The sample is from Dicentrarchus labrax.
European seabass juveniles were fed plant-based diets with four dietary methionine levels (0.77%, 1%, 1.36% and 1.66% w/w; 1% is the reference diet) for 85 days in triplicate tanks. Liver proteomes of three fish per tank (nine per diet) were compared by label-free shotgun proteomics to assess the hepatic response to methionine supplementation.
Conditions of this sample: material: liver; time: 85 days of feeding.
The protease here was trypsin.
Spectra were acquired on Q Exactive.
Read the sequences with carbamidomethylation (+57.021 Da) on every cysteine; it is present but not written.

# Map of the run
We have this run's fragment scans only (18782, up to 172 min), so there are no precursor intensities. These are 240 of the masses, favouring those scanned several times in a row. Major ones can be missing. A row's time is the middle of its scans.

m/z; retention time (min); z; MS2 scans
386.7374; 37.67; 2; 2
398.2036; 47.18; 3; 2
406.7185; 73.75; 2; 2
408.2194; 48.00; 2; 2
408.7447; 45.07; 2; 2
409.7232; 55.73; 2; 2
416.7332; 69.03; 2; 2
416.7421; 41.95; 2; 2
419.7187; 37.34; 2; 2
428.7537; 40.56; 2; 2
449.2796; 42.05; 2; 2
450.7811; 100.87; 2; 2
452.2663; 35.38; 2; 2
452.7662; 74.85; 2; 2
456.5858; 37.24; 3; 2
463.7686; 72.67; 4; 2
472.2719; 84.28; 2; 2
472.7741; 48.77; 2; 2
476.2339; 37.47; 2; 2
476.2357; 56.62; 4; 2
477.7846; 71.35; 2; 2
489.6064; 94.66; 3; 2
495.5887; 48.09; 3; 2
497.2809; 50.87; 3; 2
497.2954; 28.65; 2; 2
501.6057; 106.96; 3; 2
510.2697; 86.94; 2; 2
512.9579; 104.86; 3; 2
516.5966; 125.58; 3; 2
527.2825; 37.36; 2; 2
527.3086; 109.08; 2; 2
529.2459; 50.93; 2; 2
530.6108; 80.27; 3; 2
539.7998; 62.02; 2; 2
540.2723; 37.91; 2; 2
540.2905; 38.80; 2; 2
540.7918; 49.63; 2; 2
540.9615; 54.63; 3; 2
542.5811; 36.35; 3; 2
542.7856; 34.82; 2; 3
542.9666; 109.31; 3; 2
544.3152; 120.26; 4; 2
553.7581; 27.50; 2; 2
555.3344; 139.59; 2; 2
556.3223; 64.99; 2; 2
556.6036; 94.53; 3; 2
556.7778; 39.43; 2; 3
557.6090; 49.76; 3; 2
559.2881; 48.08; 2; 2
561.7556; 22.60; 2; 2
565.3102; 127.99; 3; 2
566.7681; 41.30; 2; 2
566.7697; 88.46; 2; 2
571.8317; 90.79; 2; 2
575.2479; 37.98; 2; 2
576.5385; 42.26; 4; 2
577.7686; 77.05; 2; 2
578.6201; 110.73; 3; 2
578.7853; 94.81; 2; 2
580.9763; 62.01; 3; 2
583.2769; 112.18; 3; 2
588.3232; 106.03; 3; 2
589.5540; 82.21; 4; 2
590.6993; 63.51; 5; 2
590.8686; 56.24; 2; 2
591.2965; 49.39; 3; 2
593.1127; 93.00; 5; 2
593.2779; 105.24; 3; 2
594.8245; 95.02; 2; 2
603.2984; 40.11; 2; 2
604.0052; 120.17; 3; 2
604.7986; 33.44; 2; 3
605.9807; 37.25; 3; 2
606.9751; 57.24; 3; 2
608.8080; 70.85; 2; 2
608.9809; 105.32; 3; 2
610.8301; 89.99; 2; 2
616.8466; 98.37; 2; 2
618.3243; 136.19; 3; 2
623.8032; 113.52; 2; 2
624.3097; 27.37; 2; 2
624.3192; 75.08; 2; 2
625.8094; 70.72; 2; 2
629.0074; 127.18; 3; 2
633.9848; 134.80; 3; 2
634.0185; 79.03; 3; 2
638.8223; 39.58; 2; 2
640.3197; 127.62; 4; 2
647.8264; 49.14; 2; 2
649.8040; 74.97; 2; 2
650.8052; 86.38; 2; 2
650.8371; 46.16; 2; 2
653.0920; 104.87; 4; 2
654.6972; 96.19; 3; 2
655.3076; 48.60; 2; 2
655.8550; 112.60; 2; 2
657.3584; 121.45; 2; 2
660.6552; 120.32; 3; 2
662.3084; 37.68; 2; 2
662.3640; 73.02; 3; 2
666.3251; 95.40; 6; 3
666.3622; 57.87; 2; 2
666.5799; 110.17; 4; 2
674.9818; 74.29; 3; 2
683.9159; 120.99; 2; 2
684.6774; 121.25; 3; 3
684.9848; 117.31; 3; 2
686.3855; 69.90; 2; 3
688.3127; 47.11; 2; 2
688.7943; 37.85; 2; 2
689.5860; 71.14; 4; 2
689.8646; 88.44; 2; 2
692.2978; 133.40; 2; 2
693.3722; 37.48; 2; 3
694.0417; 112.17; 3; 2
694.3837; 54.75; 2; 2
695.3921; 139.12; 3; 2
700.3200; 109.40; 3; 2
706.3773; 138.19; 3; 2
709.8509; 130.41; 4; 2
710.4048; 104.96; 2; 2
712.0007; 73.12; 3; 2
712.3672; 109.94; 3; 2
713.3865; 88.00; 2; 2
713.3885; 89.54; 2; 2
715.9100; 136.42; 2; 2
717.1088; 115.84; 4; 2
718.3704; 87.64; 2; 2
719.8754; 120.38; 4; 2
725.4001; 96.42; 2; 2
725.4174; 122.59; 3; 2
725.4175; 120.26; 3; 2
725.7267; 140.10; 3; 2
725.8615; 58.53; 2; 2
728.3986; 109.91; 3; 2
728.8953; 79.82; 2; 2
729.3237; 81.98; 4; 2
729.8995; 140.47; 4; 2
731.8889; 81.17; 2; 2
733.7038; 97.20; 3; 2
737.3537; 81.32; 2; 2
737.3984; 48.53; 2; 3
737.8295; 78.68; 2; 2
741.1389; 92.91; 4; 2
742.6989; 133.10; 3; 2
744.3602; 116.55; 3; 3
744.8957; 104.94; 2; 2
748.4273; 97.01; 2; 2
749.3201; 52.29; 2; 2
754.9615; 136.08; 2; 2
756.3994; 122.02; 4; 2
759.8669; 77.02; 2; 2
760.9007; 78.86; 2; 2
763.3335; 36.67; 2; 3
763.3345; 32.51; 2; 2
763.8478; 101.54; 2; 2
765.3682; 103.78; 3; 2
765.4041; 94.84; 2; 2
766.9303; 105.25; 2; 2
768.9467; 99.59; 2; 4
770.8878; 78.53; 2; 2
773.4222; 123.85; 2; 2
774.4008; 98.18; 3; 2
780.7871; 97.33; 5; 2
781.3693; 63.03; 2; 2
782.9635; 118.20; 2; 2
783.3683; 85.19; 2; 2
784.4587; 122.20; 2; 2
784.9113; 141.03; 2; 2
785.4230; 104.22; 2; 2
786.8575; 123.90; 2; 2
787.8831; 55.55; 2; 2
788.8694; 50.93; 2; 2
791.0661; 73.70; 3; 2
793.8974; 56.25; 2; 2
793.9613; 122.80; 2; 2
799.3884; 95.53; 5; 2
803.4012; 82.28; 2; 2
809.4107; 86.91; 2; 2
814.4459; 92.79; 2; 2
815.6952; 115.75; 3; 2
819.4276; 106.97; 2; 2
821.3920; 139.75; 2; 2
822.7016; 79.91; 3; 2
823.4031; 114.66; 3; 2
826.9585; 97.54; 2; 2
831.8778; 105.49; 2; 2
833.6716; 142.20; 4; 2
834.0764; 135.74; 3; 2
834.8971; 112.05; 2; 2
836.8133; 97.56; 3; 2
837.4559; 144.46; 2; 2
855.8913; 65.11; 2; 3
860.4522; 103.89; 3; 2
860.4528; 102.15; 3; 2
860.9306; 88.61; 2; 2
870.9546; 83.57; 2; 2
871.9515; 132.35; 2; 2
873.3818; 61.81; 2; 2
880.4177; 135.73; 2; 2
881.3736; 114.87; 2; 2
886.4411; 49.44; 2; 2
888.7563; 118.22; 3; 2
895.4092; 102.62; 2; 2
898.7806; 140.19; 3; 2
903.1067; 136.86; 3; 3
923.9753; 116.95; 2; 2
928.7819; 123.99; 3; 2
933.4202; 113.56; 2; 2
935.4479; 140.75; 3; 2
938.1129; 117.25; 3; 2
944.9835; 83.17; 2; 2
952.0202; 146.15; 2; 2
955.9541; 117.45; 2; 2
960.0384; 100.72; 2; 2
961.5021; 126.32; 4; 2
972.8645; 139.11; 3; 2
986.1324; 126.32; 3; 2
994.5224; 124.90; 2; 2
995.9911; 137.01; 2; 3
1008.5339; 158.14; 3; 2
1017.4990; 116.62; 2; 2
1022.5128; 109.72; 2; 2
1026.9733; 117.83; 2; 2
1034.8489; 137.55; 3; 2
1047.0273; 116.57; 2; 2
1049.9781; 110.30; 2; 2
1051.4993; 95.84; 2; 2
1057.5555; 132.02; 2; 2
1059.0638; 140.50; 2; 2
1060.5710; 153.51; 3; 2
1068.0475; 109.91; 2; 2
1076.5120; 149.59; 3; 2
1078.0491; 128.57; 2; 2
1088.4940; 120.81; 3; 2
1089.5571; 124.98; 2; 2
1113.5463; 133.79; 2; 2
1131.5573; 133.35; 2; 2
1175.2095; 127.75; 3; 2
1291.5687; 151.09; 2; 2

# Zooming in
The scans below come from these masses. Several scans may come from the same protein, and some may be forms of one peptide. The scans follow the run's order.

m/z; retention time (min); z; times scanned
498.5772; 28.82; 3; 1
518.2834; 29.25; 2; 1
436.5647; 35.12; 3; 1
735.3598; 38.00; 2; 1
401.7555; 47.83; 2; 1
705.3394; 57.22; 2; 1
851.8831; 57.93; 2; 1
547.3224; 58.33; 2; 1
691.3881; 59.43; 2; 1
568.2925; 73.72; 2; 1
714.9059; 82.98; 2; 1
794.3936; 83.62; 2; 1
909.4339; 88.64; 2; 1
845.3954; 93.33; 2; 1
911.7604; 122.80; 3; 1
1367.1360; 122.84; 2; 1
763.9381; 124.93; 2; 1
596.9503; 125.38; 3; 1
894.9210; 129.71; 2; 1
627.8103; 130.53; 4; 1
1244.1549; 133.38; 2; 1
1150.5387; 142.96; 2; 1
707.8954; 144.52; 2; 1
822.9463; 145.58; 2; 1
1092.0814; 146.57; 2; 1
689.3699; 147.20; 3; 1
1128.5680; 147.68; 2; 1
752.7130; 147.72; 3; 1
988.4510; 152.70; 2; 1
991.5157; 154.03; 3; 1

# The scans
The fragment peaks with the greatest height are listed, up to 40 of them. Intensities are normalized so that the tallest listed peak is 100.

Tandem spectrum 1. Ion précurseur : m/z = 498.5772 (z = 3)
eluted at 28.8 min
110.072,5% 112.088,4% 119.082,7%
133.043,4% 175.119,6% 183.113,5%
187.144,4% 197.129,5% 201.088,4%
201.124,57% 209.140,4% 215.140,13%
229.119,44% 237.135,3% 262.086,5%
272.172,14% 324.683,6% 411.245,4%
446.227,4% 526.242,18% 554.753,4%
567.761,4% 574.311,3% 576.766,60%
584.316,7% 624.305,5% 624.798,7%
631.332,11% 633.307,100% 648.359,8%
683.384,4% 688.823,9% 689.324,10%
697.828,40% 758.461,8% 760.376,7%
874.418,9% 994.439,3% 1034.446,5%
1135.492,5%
Fragment annotation: 112.09 (R-NH3 immonium); 133.04 (C(cam) immonium); 175.12 (y1); 187.14 (int IT-CO); 197.13 (int IT-H2O); 201.12 (a2); 215.14 (int IT); 229.12 (b2); 262.09 (int TC); 272.17 (y2); 324.68 (y5++); 411.25 (y3-NH3); 446.23 (y7++); 526.24 (y8++); 567.76 (y9-H2O++); 574.31 (y4-NH3); 576.77 (y9++); 624.31 (y10-H2O++); 624.80 (y10-NH3++); 631.33 (y5-NH3); 633.31 (y10++); 648.36 (y5); 688.82 (y11-H2O++); 689.32 (y11-H2O++ M+1); 697.83 (y11++); 760.38 (y6-NH3); 874.42 (y7-NH3); 1034.45 (y8-NH3); 1135.49 (y9-NH3)
Best match: VEITCNEGYRPR
Assignment confidence: confident, 99%
Protein: Sushi domain-containing protein (A0A8C4NNZ1)

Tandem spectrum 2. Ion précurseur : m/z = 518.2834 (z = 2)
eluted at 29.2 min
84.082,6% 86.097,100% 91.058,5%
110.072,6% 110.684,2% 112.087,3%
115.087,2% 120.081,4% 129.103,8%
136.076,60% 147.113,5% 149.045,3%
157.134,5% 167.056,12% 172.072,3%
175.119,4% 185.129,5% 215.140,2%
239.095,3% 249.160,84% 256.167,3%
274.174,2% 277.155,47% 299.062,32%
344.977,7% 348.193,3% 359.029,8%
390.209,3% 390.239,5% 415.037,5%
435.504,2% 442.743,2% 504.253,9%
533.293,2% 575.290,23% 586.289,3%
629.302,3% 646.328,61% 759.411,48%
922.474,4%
Fragment annotation: 86.10 (L/I immonium); 112.09 (R-NH3 immonium); 136.08 (Y immonium); 157.13 (int IA-CO); 175.12 (y1); 185.13 (int IA); 249.16 (a2); 256.17 (int IAA); 277.16 (b2); 348.19 (int YIA); 390.21 (y4); 390.24 (b3); 504.25 (y5); 575.29 (y6); 629.30 (y7-NH3); 646.33 (y7); 759.41 (y8); 922.47 (y9)
Best match: IYIAANSGAR
Assignment confidence: confident, 99%
Protein: acetyl-CoA carboxylase (acaca, A0A8C4HG19)

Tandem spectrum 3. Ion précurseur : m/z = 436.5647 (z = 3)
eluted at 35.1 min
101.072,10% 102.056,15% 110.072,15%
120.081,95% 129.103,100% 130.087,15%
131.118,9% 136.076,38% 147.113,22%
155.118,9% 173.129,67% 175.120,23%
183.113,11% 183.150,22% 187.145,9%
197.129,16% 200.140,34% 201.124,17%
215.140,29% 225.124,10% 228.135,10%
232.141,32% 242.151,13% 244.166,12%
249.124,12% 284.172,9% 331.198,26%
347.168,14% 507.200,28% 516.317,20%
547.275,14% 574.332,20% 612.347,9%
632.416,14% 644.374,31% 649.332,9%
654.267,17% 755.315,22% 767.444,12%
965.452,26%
Fragment annotation: 120.08 (F immonium); 175.12 (y1); 187.15 (a2); 197.13 (b2-H2O); 215.14 (b2); 232.14 (y2); 347.17 (y3); 507.20 (y4); 547.28 (y9++); 654.27 (y5); 755.32 (y6); 965.45 (y8)
Best match: ITKPITFCDGR
Assignment confidence: confident, 99%
Protein: aromatase (A0A8C4F7R0)

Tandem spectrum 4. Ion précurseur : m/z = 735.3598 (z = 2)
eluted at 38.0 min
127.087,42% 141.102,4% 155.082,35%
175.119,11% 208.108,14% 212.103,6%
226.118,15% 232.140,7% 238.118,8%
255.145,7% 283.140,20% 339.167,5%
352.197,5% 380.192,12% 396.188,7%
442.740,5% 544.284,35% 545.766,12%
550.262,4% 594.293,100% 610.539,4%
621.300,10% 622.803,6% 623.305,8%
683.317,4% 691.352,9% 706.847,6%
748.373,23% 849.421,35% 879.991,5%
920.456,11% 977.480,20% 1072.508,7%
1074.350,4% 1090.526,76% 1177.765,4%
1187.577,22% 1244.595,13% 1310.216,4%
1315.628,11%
Fragment annotation: 127.09 (a2); 155.08 (b2); 352.20 (a4); 380.19 (b4); 545.77 (y9++); 706.85 (y12++); 1072.51 (y9-H2O); 1090.53 (y9); 1315.63 (y11)
Best match: GPPQKTEEEPTEK
Assignment confidence: likely, 65%
Alternative assignments: GPQPKTEEEPTEK, unlikely, 20%
Protein: Ryanodine receptor 3 (ryr3, A0A8C4H788), if the peptide is right

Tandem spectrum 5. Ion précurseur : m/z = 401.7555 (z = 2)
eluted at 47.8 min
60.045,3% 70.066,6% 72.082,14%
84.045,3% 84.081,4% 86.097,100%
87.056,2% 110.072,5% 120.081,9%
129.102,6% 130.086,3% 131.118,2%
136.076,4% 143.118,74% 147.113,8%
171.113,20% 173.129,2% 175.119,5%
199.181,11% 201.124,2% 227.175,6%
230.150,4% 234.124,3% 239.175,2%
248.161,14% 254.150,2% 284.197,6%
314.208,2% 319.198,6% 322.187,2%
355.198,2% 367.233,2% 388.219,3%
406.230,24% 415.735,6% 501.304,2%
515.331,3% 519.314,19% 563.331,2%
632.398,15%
Fragment annotation: 60.05 (S immonium); 84.08 (K-NH3 immonium); 86.10 (L/I immonium); 129.10 (y1-H2O); 130.09 (y1-NH3); 143.12 (a2); 147.11 (y1); 171.11 (b2); 173.13 (int LS-CO); 199.18 (int LL-CO); 201.12 (int LS); 227.18 (int LL); 230.15 (y2-H2O); 248.16 (y2); 284.20 (b3); 314.21 (int LLS); 319.20 (y3); 388.22 (y4-H2O); 406.23 (y4); 501.30 (y5-H2O); 519.31 (y5); 632.40 (y6)
Best match: GLLLSATK
Assignment confidence: confident, 99%
Protein: SEC14-like protein 2 (sec14l7, A0A8C4DZT9)

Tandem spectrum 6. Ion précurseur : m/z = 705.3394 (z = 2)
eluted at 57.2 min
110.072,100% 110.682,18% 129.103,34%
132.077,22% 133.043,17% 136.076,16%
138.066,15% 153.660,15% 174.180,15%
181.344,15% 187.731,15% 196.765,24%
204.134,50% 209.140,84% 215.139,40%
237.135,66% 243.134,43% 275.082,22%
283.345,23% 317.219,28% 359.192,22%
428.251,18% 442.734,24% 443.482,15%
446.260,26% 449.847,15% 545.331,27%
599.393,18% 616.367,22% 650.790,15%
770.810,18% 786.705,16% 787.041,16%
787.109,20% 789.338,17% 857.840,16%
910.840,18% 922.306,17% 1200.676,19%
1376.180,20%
Fragment annotation: 129.10 (y1-H2O); 133.04 (C(cam) immonium); 136.08 (Y immonium); 204.13 (y2); 215.14 (a2); 243.13 (b2); 317.22 (y3); 428.25 (y4-H2O); 446.26 (y4); 545.33 (y5); 616.37 (y6)
Best match: LENCNYAVELGK
Assignment confidence: confident, 99%
Protein: Calponin-homology (CH) domain-containing protein (A0A8P4KSI7)

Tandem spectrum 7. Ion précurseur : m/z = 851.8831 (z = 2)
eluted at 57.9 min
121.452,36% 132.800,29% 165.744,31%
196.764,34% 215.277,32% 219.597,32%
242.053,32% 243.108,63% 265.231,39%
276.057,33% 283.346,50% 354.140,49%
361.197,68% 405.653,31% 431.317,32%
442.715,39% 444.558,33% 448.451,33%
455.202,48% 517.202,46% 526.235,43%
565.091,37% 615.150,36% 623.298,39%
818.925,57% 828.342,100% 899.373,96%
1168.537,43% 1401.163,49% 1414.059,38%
Fragment annotation: 243.11 (int GGQ); 354.14 (b4-H2O); 455.20 (y5); 517.20 (b5-H2O); 526.24 (y6); 828.34 (y9); 899.37 (y10); 1168.54 (y13)
Best match: EGGQYGLVAACAAGGQGH
Assignment confidence: probable, 90%
Protein: Trifunctional enzyme subunit beta, mitochondrial (hadhb, A0A8C4DLP6)

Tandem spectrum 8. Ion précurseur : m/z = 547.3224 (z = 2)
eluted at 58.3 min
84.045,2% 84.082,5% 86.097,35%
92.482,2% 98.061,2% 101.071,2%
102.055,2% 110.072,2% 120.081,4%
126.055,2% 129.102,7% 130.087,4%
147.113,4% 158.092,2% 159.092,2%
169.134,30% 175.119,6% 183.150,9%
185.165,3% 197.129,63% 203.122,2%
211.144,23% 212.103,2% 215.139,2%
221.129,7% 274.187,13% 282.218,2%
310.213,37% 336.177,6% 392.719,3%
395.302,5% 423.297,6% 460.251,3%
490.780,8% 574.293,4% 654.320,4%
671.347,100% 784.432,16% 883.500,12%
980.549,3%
Fragment annotation: 84.05 (E-H2O immonium); 86.10 (L/I immonium); 102.06 (E immonium); 158.09 (y1-NH3); 169.13 (int PV-CO); 175.12 (y1); 183.15 (a2); 197.13 (int PV); 211.14 (b2); 212.10 (int PN); 274.19 (y2); 282.22 (a3); 310.21 (b3); 336.18 (y6++); 392.72 (y7++); 395.30 (a4); 423.30 (b4); 460.25 (y4); 490.78 (y9++); 574.29 (y5); 654.32 (y6-NH3); 671.35 (y6); 784.43 (y7); 883.50 (y8); 980.55 (y9)
Best match: IPVIPNGEVR
Assignment confidence: confident, 99%
Protein: Sushi domain-containing protein (A0A8C4NNZ1)

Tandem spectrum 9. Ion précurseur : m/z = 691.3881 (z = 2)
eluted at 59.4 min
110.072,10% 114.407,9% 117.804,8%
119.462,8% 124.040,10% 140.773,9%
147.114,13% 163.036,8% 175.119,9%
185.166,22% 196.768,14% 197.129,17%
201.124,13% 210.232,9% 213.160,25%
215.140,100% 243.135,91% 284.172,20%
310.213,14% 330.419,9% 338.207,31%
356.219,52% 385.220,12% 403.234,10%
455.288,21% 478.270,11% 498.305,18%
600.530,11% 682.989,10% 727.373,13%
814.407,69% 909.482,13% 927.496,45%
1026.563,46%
Fragment annotation: 110.07 (H immonium); 147.11 (y1); 185.17 (int IV-CO); 201.12 (int IS); 213.16 (int IV); 215.14 (a2); 243.14 (b2); 284.17 (y2); 338.21 (b3-H2O); 356.22 (b3); 385.22 (y3); 455.29 (b4); 498.31 (y4); 727.37 (y6); 814.41 (y7); 909.48 (y8-H2O); 927.50 (y8); 1026.56 (y9)
Best match: EIIVISNDITHK
Assignment confidence: confident, 99%
Protein: acetyl-CoA carboxylase (acaca, A0A8C4HG19)

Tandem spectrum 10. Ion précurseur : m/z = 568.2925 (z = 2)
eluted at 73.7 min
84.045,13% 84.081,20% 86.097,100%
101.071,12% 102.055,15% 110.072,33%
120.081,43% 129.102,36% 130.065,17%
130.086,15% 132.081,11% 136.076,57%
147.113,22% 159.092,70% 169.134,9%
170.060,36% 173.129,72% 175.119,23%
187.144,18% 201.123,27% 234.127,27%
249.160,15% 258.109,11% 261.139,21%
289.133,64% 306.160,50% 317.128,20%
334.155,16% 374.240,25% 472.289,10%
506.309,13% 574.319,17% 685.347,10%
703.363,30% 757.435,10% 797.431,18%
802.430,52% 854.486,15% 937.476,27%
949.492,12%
Fragment annotation: 84.05 (E-H2O immonium); 84.08 (K-NH3 immonium); 102.06 (E immonium); 120.08 (F immonium); 129.10 (y1-H2O); 130.09 (y1-NH3); 147.11 (y1); 159.09 (W immonium); 258.11 (int AEG); 306.16 (a2); 334.16 (b2); 374.24 (y4); 574.32 (y6); 685.35 (y7-H2O); 703.36 (y7); 802.43 (y8); 949.49 (y9)
Best match: WFVEAEGAVK
Assignment confidence: confident, 99%
Protein: acetyl-CoA carboxylase (acaca, A0A8C4HG19)

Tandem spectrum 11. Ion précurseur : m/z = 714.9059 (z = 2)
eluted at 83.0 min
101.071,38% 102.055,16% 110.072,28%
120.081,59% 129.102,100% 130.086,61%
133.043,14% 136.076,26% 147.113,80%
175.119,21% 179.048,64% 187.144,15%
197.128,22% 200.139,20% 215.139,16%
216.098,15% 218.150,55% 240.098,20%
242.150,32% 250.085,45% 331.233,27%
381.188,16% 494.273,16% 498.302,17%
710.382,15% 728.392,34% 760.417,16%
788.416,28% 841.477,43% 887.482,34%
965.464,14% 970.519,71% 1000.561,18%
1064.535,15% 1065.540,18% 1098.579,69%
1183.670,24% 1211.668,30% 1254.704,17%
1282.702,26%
Fragment annotation: 101.07 (Q immonium); 102.06 (E immonium); 129.10 (y1-H2O); 130.09 (y1-NH3); 147.11 (y1); 187.14 (int TL-CO); 197.13 (int TL-H2O); 200.14 (y2-H2O); 215.14 (int TL); 218.15 (y2); 242.15 (int QL); 331.23 (y3); 498.30 (b4); 710.38 (b6-H2O); 728.39 (b6); 841.48 (b7); 970.52 (b8); 1098.58 (b9); 1183.67 (a10); 1211.67 (b10); 1254.70 (a11); 1282.70 (b11)
Best match: VRLEETLEQLAK
Assignment confidence: confident, 99%
Protein: Oxysterol-binding protein (LOC127379171, A0A8C4EDV9)

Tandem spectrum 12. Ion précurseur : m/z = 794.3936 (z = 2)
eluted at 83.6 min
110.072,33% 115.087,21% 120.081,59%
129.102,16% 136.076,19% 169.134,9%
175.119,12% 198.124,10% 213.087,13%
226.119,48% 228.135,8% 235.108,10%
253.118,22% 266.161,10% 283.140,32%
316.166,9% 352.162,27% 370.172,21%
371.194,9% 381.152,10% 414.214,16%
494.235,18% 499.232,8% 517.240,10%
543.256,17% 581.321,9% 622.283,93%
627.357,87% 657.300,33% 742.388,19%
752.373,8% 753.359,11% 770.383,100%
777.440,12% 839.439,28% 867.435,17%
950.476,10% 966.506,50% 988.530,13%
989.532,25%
Fragment annotation: 110.07 (H immonium); 120.08 (F immonium); 136.08 (Y immonium); 198.12 (int PQ-CO); 226.12 (int PQ); 228.14 (int NI); 235.11 (y2-H2O); 253.12 (y2); 283.14 (int PQG); 370.17 (int PQGS); 381.15 (int HEN); 414.21 (b3); 494.24 (int LHEN); 517.24 (int PQGSF); 543.26 (b4); 622.28 (y6); 657.30 (b5); 742.39 (a6); 752.37 (b6-H2O); 753.36 (b6-NH3); 770.38 (b6); 839.44 (a7); 867.44 (b7); 966.51 (b8)
Best match: YLHENIPVPQGSFS
Assignment confidence: confident, 99%
Protein: Delta-1-pyrroline-5-carboxylate synthase (LOC127350395, A0A8C4I922)

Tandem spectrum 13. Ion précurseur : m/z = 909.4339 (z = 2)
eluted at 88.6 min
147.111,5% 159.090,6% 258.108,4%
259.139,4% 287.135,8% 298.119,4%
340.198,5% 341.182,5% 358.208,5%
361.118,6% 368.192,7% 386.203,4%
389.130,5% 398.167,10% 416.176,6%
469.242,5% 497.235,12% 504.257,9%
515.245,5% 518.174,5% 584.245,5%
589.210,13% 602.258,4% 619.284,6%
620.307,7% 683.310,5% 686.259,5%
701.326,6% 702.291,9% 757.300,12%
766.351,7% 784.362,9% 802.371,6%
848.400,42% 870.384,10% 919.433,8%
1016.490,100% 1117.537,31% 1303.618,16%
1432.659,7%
Fragment annotation: 147.11 (y1); 159.09 (W immonium); 258.11 (int GAE); 287.14 (int GTGA); 358.21 (a5); 361.12 (int CEA); 368.19 (b5-H2O); 386.20 (b5); 389.13 (int PMC); 497.24 (b6-H2O); 515.25 (b6); 518.17 (int PMCE); 589.21 (int PMCEA); 620.31 (y5); 683.31 (b7-H2O); 686.26 (int PAPMCE); 701.33 (b7); 702.29 (int PMCEAI); 784.36 (b8-H2O); 802.37 (b8); 848.40 (y7); 919.43 (y8); 1016.49 (y9); 1117.54 (y10); 1303.62 (y11); 1432.66 (y12)
Best match: VGTGAEWTPAPMCEAIK
Assignment confidence: confident, 99%
Protein: Sushi domain-containing protein (A0A8C4NNZ1)

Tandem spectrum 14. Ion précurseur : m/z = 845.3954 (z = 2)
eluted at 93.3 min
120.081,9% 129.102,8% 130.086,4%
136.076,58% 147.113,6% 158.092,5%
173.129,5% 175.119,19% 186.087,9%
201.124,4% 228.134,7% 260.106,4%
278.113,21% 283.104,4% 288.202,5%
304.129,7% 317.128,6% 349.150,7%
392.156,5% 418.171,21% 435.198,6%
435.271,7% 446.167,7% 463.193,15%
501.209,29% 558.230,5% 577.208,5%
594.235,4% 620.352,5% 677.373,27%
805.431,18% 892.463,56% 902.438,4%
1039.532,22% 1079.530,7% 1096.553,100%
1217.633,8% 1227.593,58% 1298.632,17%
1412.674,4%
Fragment annotation: 120.08 (F immonium); 136.08 (Y immonium); 158.09 (y1-NH3); 175.12 (y1); 186.09 (int NA); 260.11 (b3-H2O); 278.11 (b3); 288.20 (y2); 317.13 (int NAM); 349.15 (int YNA); 392.16 (b4); 435.20 (a5); 435.27 (y3); 446.17 (b5-NH3); 463.19 (b5); 577.21 (b6-NH3); 594.24 (b6); 620.35 (y5); 677.37 (y6); 805.43 (y7); 892.46 (y8); 1039.53 (y9); 1079.53 (y10-NH3); 1096.55 (y10); 1227.59 (y11); 1298.63 (y12); 1412.67 (y13)
Best match: GGYNAMGFSQGGQFLR
Assignment confidence: confident, 99%
Protein: Palmitoyl-protein thioesterase 1 (ppt1, A0A8P4GG57)

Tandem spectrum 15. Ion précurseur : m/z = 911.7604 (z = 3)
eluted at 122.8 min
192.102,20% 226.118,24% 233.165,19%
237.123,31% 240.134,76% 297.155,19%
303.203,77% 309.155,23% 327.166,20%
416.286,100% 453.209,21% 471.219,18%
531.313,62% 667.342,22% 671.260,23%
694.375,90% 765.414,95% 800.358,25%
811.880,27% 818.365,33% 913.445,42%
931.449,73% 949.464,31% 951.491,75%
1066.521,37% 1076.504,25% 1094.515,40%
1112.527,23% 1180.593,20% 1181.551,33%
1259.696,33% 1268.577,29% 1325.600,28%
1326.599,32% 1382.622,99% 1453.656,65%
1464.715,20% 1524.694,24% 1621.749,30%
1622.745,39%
Fragment annotation: 226.12 (int PGA); 237.12 (a2); 240.13 (int PAA); 297.16 (int PAAG); 303.20 (y3); 327.17 (int PGAT); 416.29 (y4); 531.31 (y5); 694.38 (y6); 765.41 (y7); 818.37 (b9-H2O); 931.45 (b10-H2O); 949.46 (b10); 951.49 (y8); 1066.52 (y9); 1094.52 (b11-H2O); 1112.53 (b11); 1181.55 (y10); 1268.58 (y11); 1325.60 (y12); 1326.60 (y12 M+1); 1382.62 (y13); 1453.66 (y14); 1524.69 (y15); 1621.75 (y16); 1622.75 (y16 M+1)
Best match: YTSGPGATTIYPAAGGSDDWAYDLGVK
Assignment confidence: confident, 99%
Protein: Carboxypeptidase B1 (tissue) (A0A8C4EG06)

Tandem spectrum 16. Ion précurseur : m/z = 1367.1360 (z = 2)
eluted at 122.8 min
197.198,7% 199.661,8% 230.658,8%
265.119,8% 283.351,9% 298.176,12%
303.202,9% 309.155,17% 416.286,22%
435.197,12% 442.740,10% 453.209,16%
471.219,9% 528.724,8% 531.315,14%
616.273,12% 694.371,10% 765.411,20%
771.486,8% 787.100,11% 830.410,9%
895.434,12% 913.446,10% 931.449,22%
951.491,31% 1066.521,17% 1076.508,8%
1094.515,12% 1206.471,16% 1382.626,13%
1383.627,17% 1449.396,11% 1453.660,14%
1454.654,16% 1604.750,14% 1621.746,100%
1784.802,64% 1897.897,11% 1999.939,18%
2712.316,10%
The same neutral mass as scan 15, in a different charge state and at about the same time. Recurring here: scan 15's y5, y6, y7, y8, y9, y13, y14 and y16.
Fragment annotation: 265.12 (b2); 303.20 (y3); 416.29 (y4); 531.32 (y5); 616.27 (b7-H2O); 694.37 (y6); 765.41 (y7); 931.45 (b10-H2O); 951.49 (y8); 1066.52 (y9); 1094.52 (b11-H2O); 1382.63 (y13); 1383.63 (y13 M+1); 1453.66 (y14); 1454.65 (y14 M+1); 1621.75 (y16); 1784.80 (y17); 1897.90 (y18)
Best match: YTSGPGATTIYPAAGGSDDWAYDLGVK
Assignment confidence: confident, 99%
Protein: Carboxypeptidase B1 (tissue) (A0A8C4EG06)

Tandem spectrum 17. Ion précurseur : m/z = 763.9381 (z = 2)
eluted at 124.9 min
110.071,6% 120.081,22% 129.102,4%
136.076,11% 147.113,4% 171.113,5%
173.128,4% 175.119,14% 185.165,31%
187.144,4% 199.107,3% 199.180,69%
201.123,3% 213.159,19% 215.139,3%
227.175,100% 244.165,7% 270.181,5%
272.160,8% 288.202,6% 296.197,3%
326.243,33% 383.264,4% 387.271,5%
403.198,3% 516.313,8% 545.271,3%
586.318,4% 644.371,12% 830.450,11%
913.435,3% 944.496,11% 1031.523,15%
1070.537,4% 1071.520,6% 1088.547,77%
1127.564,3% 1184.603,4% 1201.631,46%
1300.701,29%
Fragment annotation: 171.11 (int LG); 175.12 (y1); 185.17 (int IV-CO); 199.18 (a2); 213.16 (int IV); 227.18 (b2); 270.18 (int VLG); 288.20 (y2); 326.24 (b3); 383.26 (int IVLG); 387.27 (y3); 516.31 (y4); 644.37 (y5); 830.45 (y6); 944.50 (y7); 1031.52 (y8); 1070.54 (y9-H2O); 1071.52 (y9-NH3); 1088.55 (y9); 1184.60 (y10-NH3); 1201.63 (y10); 1300.70 (y11)
Best match: IIVLGSNWQEVLR
Assignment confidence: confident, 99%
Protein: SEC14-like protein 2 (sec14l7, A0A8C4DZT9)

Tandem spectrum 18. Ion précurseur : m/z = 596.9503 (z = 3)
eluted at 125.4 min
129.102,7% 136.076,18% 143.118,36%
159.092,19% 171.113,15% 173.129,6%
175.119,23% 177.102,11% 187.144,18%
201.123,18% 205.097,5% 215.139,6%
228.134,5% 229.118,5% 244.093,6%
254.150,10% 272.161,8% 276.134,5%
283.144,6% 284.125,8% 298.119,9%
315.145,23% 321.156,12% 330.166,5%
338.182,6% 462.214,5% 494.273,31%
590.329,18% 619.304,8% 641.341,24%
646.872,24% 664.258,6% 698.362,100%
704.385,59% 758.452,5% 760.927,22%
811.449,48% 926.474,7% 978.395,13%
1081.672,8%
Fragment annotation: 136.08 (Y immonium); 143.12 (int IG-CO); 159.09 (W immonium); 171.11 (int IG); 175.12 (y1); 177.10 (int GF-CO); 201.12 (int DI-CO); 205.10 (int GF); 229.12 (int DI); 244.09 (int DGA); 276.13 (int QF); 298.12 (b2-NH3); 315.15 (b2); 321.16 (y2-NH3); 338.18 (y2); 462.21 (b3); 494.27 (y4); 641.34 (y5); 698.36 (y6); 811.45 (y7); 926.47 (y8); 978.40 (b9)
Best match: WQFASDGADIGFGVYR
Assignment confidence: confident, 99%
Protein: SEC14-like protein 2 (sec14l7, A0A8C4DZT9)

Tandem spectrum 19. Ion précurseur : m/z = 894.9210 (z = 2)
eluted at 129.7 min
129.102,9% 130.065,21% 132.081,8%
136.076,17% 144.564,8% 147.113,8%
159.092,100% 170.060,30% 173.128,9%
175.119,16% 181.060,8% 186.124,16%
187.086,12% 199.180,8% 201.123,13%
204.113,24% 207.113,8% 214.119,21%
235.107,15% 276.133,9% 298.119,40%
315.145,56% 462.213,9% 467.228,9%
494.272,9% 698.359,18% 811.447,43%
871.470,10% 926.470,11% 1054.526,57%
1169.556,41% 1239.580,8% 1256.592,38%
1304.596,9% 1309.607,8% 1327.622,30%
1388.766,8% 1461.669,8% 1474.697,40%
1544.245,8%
The same neutral mass as scan 18, at another charge, but 4 min later. Recurring here: that scan's b2, b3, y1, y4, y6, y7 and y8.
Fragment annotation: 136.08 (Y immonium); 159.09 (W immonium); 175.12 (y1); 276.13 (int QF); 298.12 (b2-NH3); 315.15 (b2); 462.21 (b3); 467.23 (int FGVY); 494.27 (y4); 698.36 (y6); 811.45 (y7); 926.47 (y8); 1054.53 (y10); 1169.56 (y11); 1256.59 (y12); 1309.61 (y13-H2O); 1327.62 (y13); 1474.70 (y14)
Best match: WQFASDGADIGFGVYR
Assignment confidence: confident, 99%
Protein: SEC14-like protein 2 (sec14l7, A0A8C4DZT9)

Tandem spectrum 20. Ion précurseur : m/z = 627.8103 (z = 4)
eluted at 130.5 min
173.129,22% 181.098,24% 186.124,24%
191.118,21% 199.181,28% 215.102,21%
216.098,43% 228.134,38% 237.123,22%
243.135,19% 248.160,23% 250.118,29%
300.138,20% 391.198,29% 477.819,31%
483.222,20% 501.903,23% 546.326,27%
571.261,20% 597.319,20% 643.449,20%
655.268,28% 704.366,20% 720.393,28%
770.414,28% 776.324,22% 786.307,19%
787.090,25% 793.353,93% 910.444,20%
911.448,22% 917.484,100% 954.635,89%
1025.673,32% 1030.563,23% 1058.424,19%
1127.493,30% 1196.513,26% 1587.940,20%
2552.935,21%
Fragment annotation: 248.16 (y2); 391.20 (int LNY); 483.22 (b4-H2O); 546.33 (y5); 597.32 (y10++); 655.27 (b6-H2O); 770.41 (y7); 786.31 (b7-H2O); 917.48 (y8); 1030.56 (y9)
Best match: EENKGDMANVLNYIFSHAQVTK
Assignment confidence: probable, 90%
Protein: acetyl-CoA carboxylase (acaca, A0A8C4HG19)
Another precursor seems to contribute: SAGVAFHSYYMASIAPTLLAALKK, charge 4, m/z 628.34; its peaks: 216.10 (b3); 643.45 (y6); 954.64 (y9); 1025.67 (y10)

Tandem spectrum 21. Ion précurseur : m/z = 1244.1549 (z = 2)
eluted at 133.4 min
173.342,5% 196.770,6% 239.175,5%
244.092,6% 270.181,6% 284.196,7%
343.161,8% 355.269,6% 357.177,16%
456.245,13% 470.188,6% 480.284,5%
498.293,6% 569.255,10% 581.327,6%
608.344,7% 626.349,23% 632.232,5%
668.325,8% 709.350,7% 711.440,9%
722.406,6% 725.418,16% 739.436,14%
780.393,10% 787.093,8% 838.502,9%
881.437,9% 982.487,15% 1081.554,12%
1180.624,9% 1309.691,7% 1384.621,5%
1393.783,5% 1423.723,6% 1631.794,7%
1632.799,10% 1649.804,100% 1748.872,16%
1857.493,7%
Fragment annotation: 244.09 (int DQ); 270.18 (int GLV); 284.20 (b3); 343.16 (int VDQ); 357.18 (int DQL); 456.25 (int LVDQ); 470.19 (int PEDQ); 480.28 (b5-H2O); 498.29 (b5); 569.26 (int PEDQV); 608.34 (b6-H2O); 626.35 (b6); 668.33 (int PEDQVV); 709.35 (y6); 711.44 (a7); 722.41 (b7-NH3); 739.44 (b7); 780.39 (y7); 838.50 (b8); 881.44 (y8); 982.49 (y9); 1081.55 (y10); 1180.62 (y11); 1423.72 (y13); 1631.79 (y15-H2O); 1632.80 (y15-H2O M+1); 1649.80 (y15); 1748.87 (y16)
Best match: IGLVDQLVPEDQVVTTATQTMTK
Assignment confidence: confident, 99%
Protein: Enoyl-CoA delta isomerase 1, mitochondrial (eci1, A0A8C4HH04)

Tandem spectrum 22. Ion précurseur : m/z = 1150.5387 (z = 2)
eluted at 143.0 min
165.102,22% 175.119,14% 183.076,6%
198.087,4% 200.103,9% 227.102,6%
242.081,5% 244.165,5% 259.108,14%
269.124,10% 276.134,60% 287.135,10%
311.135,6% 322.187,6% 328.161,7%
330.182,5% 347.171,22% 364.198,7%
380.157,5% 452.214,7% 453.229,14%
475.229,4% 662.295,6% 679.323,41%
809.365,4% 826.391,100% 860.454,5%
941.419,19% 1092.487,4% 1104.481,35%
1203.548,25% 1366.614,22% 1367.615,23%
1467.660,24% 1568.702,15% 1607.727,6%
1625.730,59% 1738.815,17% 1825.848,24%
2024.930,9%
Fragment annotation: 175.12 (y1); 200.10 (int QA); 227.10 (int PE); 259.11 (b2-NH3); 269.12 (int AQS-H2O); 276.13 (b2); 287.14 (int AQS); 322.19 (y2); 328.16 (int QAQ); 347.17 (b3); 453.23 (y3); 475.23 (b4); 662.30 (y5-NH3); 679.32 (y5); 809.37 (y6-NH3); 826.39 (y6); 941.42 (y7); 1104.48 (y8); 1203.55 (y9); 1366.61 (y10); 1367.62 (y10 M+1); 1467.66 (y11); 1568.70 (y12); 1607.73 (y13-H2O); 1625.73 (y13); 1738.82 (y14); 1825.85 (y15); 2024.93 (y17)
Best match: FQAQSLGTTYVYDFPEMFR
Assignment confidence: confident, 99%
Protein: acetyl-CoA carboxylase (acaca, A0A8C4HG19)

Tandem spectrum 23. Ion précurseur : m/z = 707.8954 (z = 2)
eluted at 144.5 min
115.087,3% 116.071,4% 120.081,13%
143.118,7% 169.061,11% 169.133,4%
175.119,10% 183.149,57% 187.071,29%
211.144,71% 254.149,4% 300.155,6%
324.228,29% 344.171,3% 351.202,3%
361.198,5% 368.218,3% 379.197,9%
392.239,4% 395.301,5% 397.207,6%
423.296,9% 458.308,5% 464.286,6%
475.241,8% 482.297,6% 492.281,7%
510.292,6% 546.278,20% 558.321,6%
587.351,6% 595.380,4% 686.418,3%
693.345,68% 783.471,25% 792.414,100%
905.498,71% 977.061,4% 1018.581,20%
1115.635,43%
Fragment annotation: 120.08 (F immonium); 169.06 (b2-H2O); 175.12 (y1); 183.15 (int LP-CO); 187.07 (b2); 211.14 (int LP); 300.16 (b3); 324.23 (int LPL); 344.17 (y2-NH3); 361.20 (y2); 379.20 (b4-H2O); 397.21 (b4); 423.30 (int PLIV); 475.24 (y3); 482.30 (a5); 492.28 (b5-H2O); 510.29 (b5); 546.28 (y4); 558.32 (y9++); 693.35 (y5); 792.41 (y6); 905.50 (y7); 1018.58 (y8); 1115.64 (y9)
Best match: EGLPLIVFANWR
Assignment confidence: confident, 99%
Protein: acetyl-CoA carboxylase (acaca, A0A8C4HG19)

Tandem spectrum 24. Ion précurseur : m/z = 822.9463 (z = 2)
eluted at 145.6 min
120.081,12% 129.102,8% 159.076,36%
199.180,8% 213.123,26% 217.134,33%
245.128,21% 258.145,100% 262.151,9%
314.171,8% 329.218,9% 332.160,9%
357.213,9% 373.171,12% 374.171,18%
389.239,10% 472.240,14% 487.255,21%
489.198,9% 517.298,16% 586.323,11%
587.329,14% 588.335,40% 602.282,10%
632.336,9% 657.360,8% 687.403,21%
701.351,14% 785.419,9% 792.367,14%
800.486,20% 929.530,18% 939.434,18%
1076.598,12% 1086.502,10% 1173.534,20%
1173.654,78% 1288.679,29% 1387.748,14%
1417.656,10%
Fragment annotation: 120.08 (F immonium); 129.10 (y1-H2O); 588.34 (b5); 687.40 (b6)
Best match: FILDVVSGCIEHKK
Assignment confidence: unlikely, 25%
Alternative assignments: QQEELSKQRQIEK selected as M+1, unlikely, 10%
Protein: Cilia- and flagella-associated protein 99 (cfap99, A0A8C4F821), if the peptide is right

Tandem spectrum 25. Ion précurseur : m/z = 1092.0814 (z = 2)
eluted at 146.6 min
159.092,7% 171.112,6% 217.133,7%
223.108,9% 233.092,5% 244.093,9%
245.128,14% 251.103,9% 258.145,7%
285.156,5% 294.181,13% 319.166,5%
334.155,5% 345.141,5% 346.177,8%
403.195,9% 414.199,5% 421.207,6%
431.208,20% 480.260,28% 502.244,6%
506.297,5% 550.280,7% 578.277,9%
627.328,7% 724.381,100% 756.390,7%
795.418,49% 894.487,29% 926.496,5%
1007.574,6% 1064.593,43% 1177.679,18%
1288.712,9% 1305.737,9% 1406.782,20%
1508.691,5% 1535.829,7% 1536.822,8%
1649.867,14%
Fragment annotation: 159.09 (W immonium); 171.11 (int IG); 217.13 (int PF-CO); 223.11 (a2); 233.09 (b2-H2O); 244.09 (int NE); 245.13 (int PF); 251.10 (b2); 258.15 (int SIG); 285.16 (int GLN); 294.18 (y2); 334.16 (int FW); 345.14 (int NET); 346.18 (b3-H2O); 403.20 (b4-H2O); 414.20 (int GLNE); 421.21 (b4); 431.21 (int PFW); 480.26 (y3); 502.24 (int APFW); 578.28 (int PFWF); 627.33 (y4); 724.38 (y5); 795.42 (y6); 894.49 (y7); 1007.57 (y8); 1064.59 (y9); 1177.68 (y10); 1288.71 (y11-NH3); 1305.74 (y11); 1406.78 (y12); 1535.83 (y13); 1536.82 (y13 M+1); 1649.87 (y14)
Best match: YSIGLNETQLGIVAPFWFK
Assignment confidence: confident, 99%
Protein: Enoyl-CoA delta isomerase 1, mitochondrial (eci1, A0A8C4HH04)

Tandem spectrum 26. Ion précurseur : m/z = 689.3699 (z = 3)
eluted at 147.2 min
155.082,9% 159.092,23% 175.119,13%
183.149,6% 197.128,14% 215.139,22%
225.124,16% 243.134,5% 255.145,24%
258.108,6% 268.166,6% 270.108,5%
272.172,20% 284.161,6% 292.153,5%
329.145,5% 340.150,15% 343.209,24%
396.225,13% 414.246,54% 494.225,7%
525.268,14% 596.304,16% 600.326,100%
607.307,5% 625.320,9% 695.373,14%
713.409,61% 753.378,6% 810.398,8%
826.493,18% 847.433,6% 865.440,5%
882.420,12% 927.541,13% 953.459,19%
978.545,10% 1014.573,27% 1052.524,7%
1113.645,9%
Fragment annotation: 155.08 (int PG); 159.09 (W immonium); 175.12 (y1); 215.14 (a2); 225.12 (b2-H2O); 243.13 (b2); 255.15 (y2-NH3); 258.11 (int QE); 268.17 (int PGL); 270.11 (int DPG); 272.17 (y2); 292.15 (y5-NH3++); 329.15 (int QEA); 340.15 (b3-H2O); 343.21 (y3); 396.23 (int PGLQ); 414.25 (y4); 494.23 (b5-H2O); 525.27 (int PGLQE); 596.30 (int PGLQEA); 600.33 (y5); 607.31 (b6-H2O); 625.32 (b6); 713.41 (y6); 753.38 (b7); 826.49 (y7); 882.42 (b8); 927.54 (y8); 953.46 (b9); 1014.57 (y9); 1052.52 (b10); 1113.65 (y10)
Best match: ELDPGLQEAVSTLIWAAPR
Assignment confidence: confident, 99%
Protein: IST1 homolog (ist1, A0A8P4K283)

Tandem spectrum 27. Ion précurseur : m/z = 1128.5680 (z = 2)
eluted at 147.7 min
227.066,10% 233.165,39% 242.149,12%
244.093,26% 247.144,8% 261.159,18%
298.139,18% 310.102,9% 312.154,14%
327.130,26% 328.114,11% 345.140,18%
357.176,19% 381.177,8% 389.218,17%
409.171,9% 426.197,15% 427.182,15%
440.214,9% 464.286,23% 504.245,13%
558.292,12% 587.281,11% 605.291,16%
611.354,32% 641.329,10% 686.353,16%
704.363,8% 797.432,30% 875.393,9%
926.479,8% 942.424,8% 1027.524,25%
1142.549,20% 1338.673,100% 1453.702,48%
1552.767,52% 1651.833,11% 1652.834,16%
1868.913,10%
Fragment annotation: 233.17 (a2); 242.15 (int LQ); 244.09 (int QD); 261.16 (b2); 312.15 (int VDP); 327.13 (int QDT-H2O); 345.14 (int QDT); 357.18 (int LQD); 389.22 (b3); 427.18 (int DPVD); 464.29 (y4); 504.25 (b4); 587.28 (b5-H2O); 605.29 (b5); 611.35 (y5); 686.35 (b6-H2O); 704.36 (b6); 797.43 (y6); 926.48 (y7); 1027.52 (y8); 1142.55 (y9); 1338.67 (y11); 1453.70 (y12); 1552.77 (y13); 1651.83 (y14); 1652.83 (y14 M+1)
Best match: FLQDTVVDPVDTEWFGFLK
Assignment confidence: confident, 99%
Protein: Palmitoyl-protein thioesterase 1 (ppt1, A0A8P4GG57)

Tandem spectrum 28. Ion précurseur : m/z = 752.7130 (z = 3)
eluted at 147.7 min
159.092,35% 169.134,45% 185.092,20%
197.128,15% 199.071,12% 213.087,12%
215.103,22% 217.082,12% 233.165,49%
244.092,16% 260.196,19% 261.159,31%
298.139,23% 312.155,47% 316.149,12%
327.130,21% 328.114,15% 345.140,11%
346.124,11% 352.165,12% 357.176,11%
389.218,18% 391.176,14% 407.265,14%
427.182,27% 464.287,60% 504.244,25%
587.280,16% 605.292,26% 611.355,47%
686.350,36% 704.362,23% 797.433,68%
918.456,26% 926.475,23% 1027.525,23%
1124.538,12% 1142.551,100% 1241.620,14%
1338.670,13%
The same neutral mass as scan 27, at another charge and at about the same time. The peaks in common include that scan's b6, y4, y5, y6, y7, y8, y9 and y11.
Fragment annotation: 159.09 (W immonium); 169.13 (int PV-CO); 185.09 (int DP-CO); 197.13 (int PV); 199.07 (int DT-H2O); 213.09 (int DP); 215.10 (int VD); 217.08 (int DT); 233.17 (a2); 244.09 (int QD); 260.20 (y2); 261.16 (b2); 298.14 (int DTV-H2O); 312.16 (int VDP); 316.15 (int DTV); 327.13 (int QDT-H2O); 328.11 (int DTE-H2O); 345.14 (int QDT); 346.12 (int DTE); 352.17 (int FGF); 357.18 (int LQD); 389.22 (b3); 391.18 (int WFG); 407.27 (y3); 427.18 (int DPVD); 464.29 (y4); 504.24 (b4); 587.28 (b5-H2O); 605.29 (b5); 611.36 (y5); 686.35 (b6-H2O); 704.36 (b6); 797.43 (y6); 918.46 (b8); 926.48 (y7); 1027.53 (y8); 1124.54 (y9-H2O); 1142.55 (y9); 1241.62 (y10); 1338.67 (y11)
Best match: FLQDTVVDPVDTEWFGFLK
Assignment confidence: confident, 99%
Protein: Palmitoyl-protein thioesterase 1 (ppt1, A0A8P4GG57)

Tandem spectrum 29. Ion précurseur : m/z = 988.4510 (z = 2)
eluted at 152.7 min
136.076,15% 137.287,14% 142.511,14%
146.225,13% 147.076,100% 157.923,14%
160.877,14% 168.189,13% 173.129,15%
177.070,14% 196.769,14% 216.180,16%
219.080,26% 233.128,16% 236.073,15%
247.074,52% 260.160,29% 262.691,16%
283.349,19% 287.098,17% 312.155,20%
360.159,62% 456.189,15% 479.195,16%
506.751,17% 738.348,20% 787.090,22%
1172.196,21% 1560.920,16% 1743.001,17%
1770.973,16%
Fragment annotation: 136.08 (Y immonium); 147.08 (y1); 219.08 (a2); 247.07 (b2); 260.16 (y2); 360.16 (b3); 479.20 (int PYMS); 738.35 (y6)
Best match: DMLLSGSSFNWPYMSIQ
Assignment confidence: probable, 90%
Protein: Nuclear receptor subfamily 2, group F, member 2 (nr2f2, A0A8C4E4V0)

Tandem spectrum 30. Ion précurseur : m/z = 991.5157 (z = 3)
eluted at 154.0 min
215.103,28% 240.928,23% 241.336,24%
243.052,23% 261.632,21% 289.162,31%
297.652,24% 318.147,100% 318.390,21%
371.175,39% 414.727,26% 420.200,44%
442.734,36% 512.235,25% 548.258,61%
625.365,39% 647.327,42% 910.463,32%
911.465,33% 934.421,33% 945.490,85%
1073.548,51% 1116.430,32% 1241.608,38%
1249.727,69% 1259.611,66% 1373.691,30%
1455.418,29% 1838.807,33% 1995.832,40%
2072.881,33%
Fragment annotation: 289.16 (y2); 371.18 (b3); 420.20 (y3); 548.26 (y4); 647.33 (y5); 910.46 (b8); 911.47 (b8 M+1); 945.49 (y8); 1073.55 (y9); 1241.61 (b11-H2O)
Best match: CPLPSELLTFTELVLDAQGQLVQMNR
Assignment confidence: probable, 90%
Protein: acetyl-CoA carboxylase (acaca, A0A8C4HG19)

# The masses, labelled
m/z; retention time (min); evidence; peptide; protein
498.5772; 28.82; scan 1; VEITCNEGYRPR; Sushi domain-containing protein (A0A8C4NNZ1)
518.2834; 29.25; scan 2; IYIAANSGAR; acaca
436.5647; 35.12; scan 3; ITKPITFCDGR; aromatase (A0A8C4F7R0)
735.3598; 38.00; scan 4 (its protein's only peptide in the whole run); GPPQKTEEEPTEK (uncertain); ryr3, if the peptide is right (rests on one peptide)
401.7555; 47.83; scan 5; GLLLSATK; sec14l7
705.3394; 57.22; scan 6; LENCNYAVELGK; Calponin-homology (CH) domain-containing protein (A0A8P4KSI7)
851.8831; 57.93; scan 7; EGGQYGLVAACAAGGQGH; hadhb
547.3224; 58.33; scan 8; IPVIPNGEVR; Sushi domain-containing protein (A0A8C4NNZ1)
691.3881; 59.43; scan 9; EIIVISNDITHK; acaca
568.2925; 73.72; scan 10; WFVEAEGAVK; acaca
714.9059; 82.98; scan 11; VRLEETLEQLAK; Oxysterol-binding protein (A0A8C4EDV9)
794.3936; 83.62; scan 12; YLHENIPVPQGSFS; Delta-1-pyrroline-5-carboxylate synthase (A0A8C4I922)
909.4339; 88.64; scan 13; VGTGAEWTPAPMCEAIK; Sushi domain-containing protein (A0A8C4NNZ1)
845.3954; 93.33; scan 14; GGYNAMGFSQGGQFLR; ppt1
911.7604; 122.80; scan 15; YTSGPGATTIYPAAGGSDDWAYDLGVK; Carboxypeptidase B1 (tissue) (A0A8C4EG06)
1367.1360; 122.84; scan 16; YTSGPGATTIYPAAGGSDDWAYDLGVK; Carboxypeptidase B1 (tissue) (A0A8C4EG06)
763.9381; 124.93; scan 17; IIVLGSNWQEVLR; sec14l7
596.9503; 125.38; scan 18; WQFASDGADIGFGVYR; sec14l7
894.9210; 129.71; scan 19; WQFASDGADIGFGVYR; sec14l7
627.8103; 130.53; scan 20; EENKGDMANVLNYIFSHAQVTK; acaca
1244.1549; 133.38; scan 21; IGLVDQLVPEDQVVTTATQTMTK; eci1
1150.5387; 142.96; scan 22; FQAQSLGTTYVYDFPEMFR; acaca
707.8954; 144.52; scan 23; EGLPLIVFANWR; acaca
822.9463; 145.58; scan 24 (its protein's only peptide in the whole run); FILDVVSGCIEHKK (only a guess); cfap99, if the peptide is right (rests on one peptide)
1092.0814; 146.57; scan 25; YSIGLNETQLGIVAPFWFK; eci1
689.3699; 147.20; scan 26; ELDPGLQEAVSTLIWAAPR; ist1
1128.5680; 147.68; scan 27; FLQDTVVDPVDTEWFGFLK; ppt1
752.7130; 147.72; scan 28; FLQDTVVDPVDTEWFGFLK; ppt1
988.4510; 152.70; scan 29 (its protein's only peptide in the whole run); DMLLSGSSFNWPYMSIQ; nr2f2 (rests on one peptide)
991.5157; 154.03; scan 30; CPLPSELLTFTELVLDAQGQLVQMNR; acaca

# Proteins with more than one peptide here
- Scans 1, 8 and 13: 3 peptides of Sushi domain-containing protein (A0A8C4NNZ1). These scans cover residues 254-270, 616-625 and 639-650 of its 1129 residues.
- Scans 2, 9, 10, 20, 22, 23 and 30: 7 peptides of acetyl-CoA carboxylase (acaca, A0A8C4HG19). These scans cover residues 1053-1074, 1670-1688, 1707-1732, 1758-1769, 1796-1805, 2118-2129 and 2333-2342 of its 2429 residues.
- Scans 5, 17, 18 and 19: 3 peptides of SEC14-like protein 2 (sec14l7, A0A8C4DZT9). These scans cover residues 111-118, 218-230 and 306-321 of its 399 residues.
- Scans 14, 27 and 28: 2 peptides of Palmitoyl-protein thioesterase 1 (ppt1, A0A8P4GG57). These scans cover residues 118-133 and 241-259 of its 317 residues.
- Scans 21 and 25: 2 peptides of Enoyl-CoA delta isomerase 1, mitochondrial (eci1, A0A8C4HH04). These scans cover residues 171-189 and 219-241 of its 301 residues.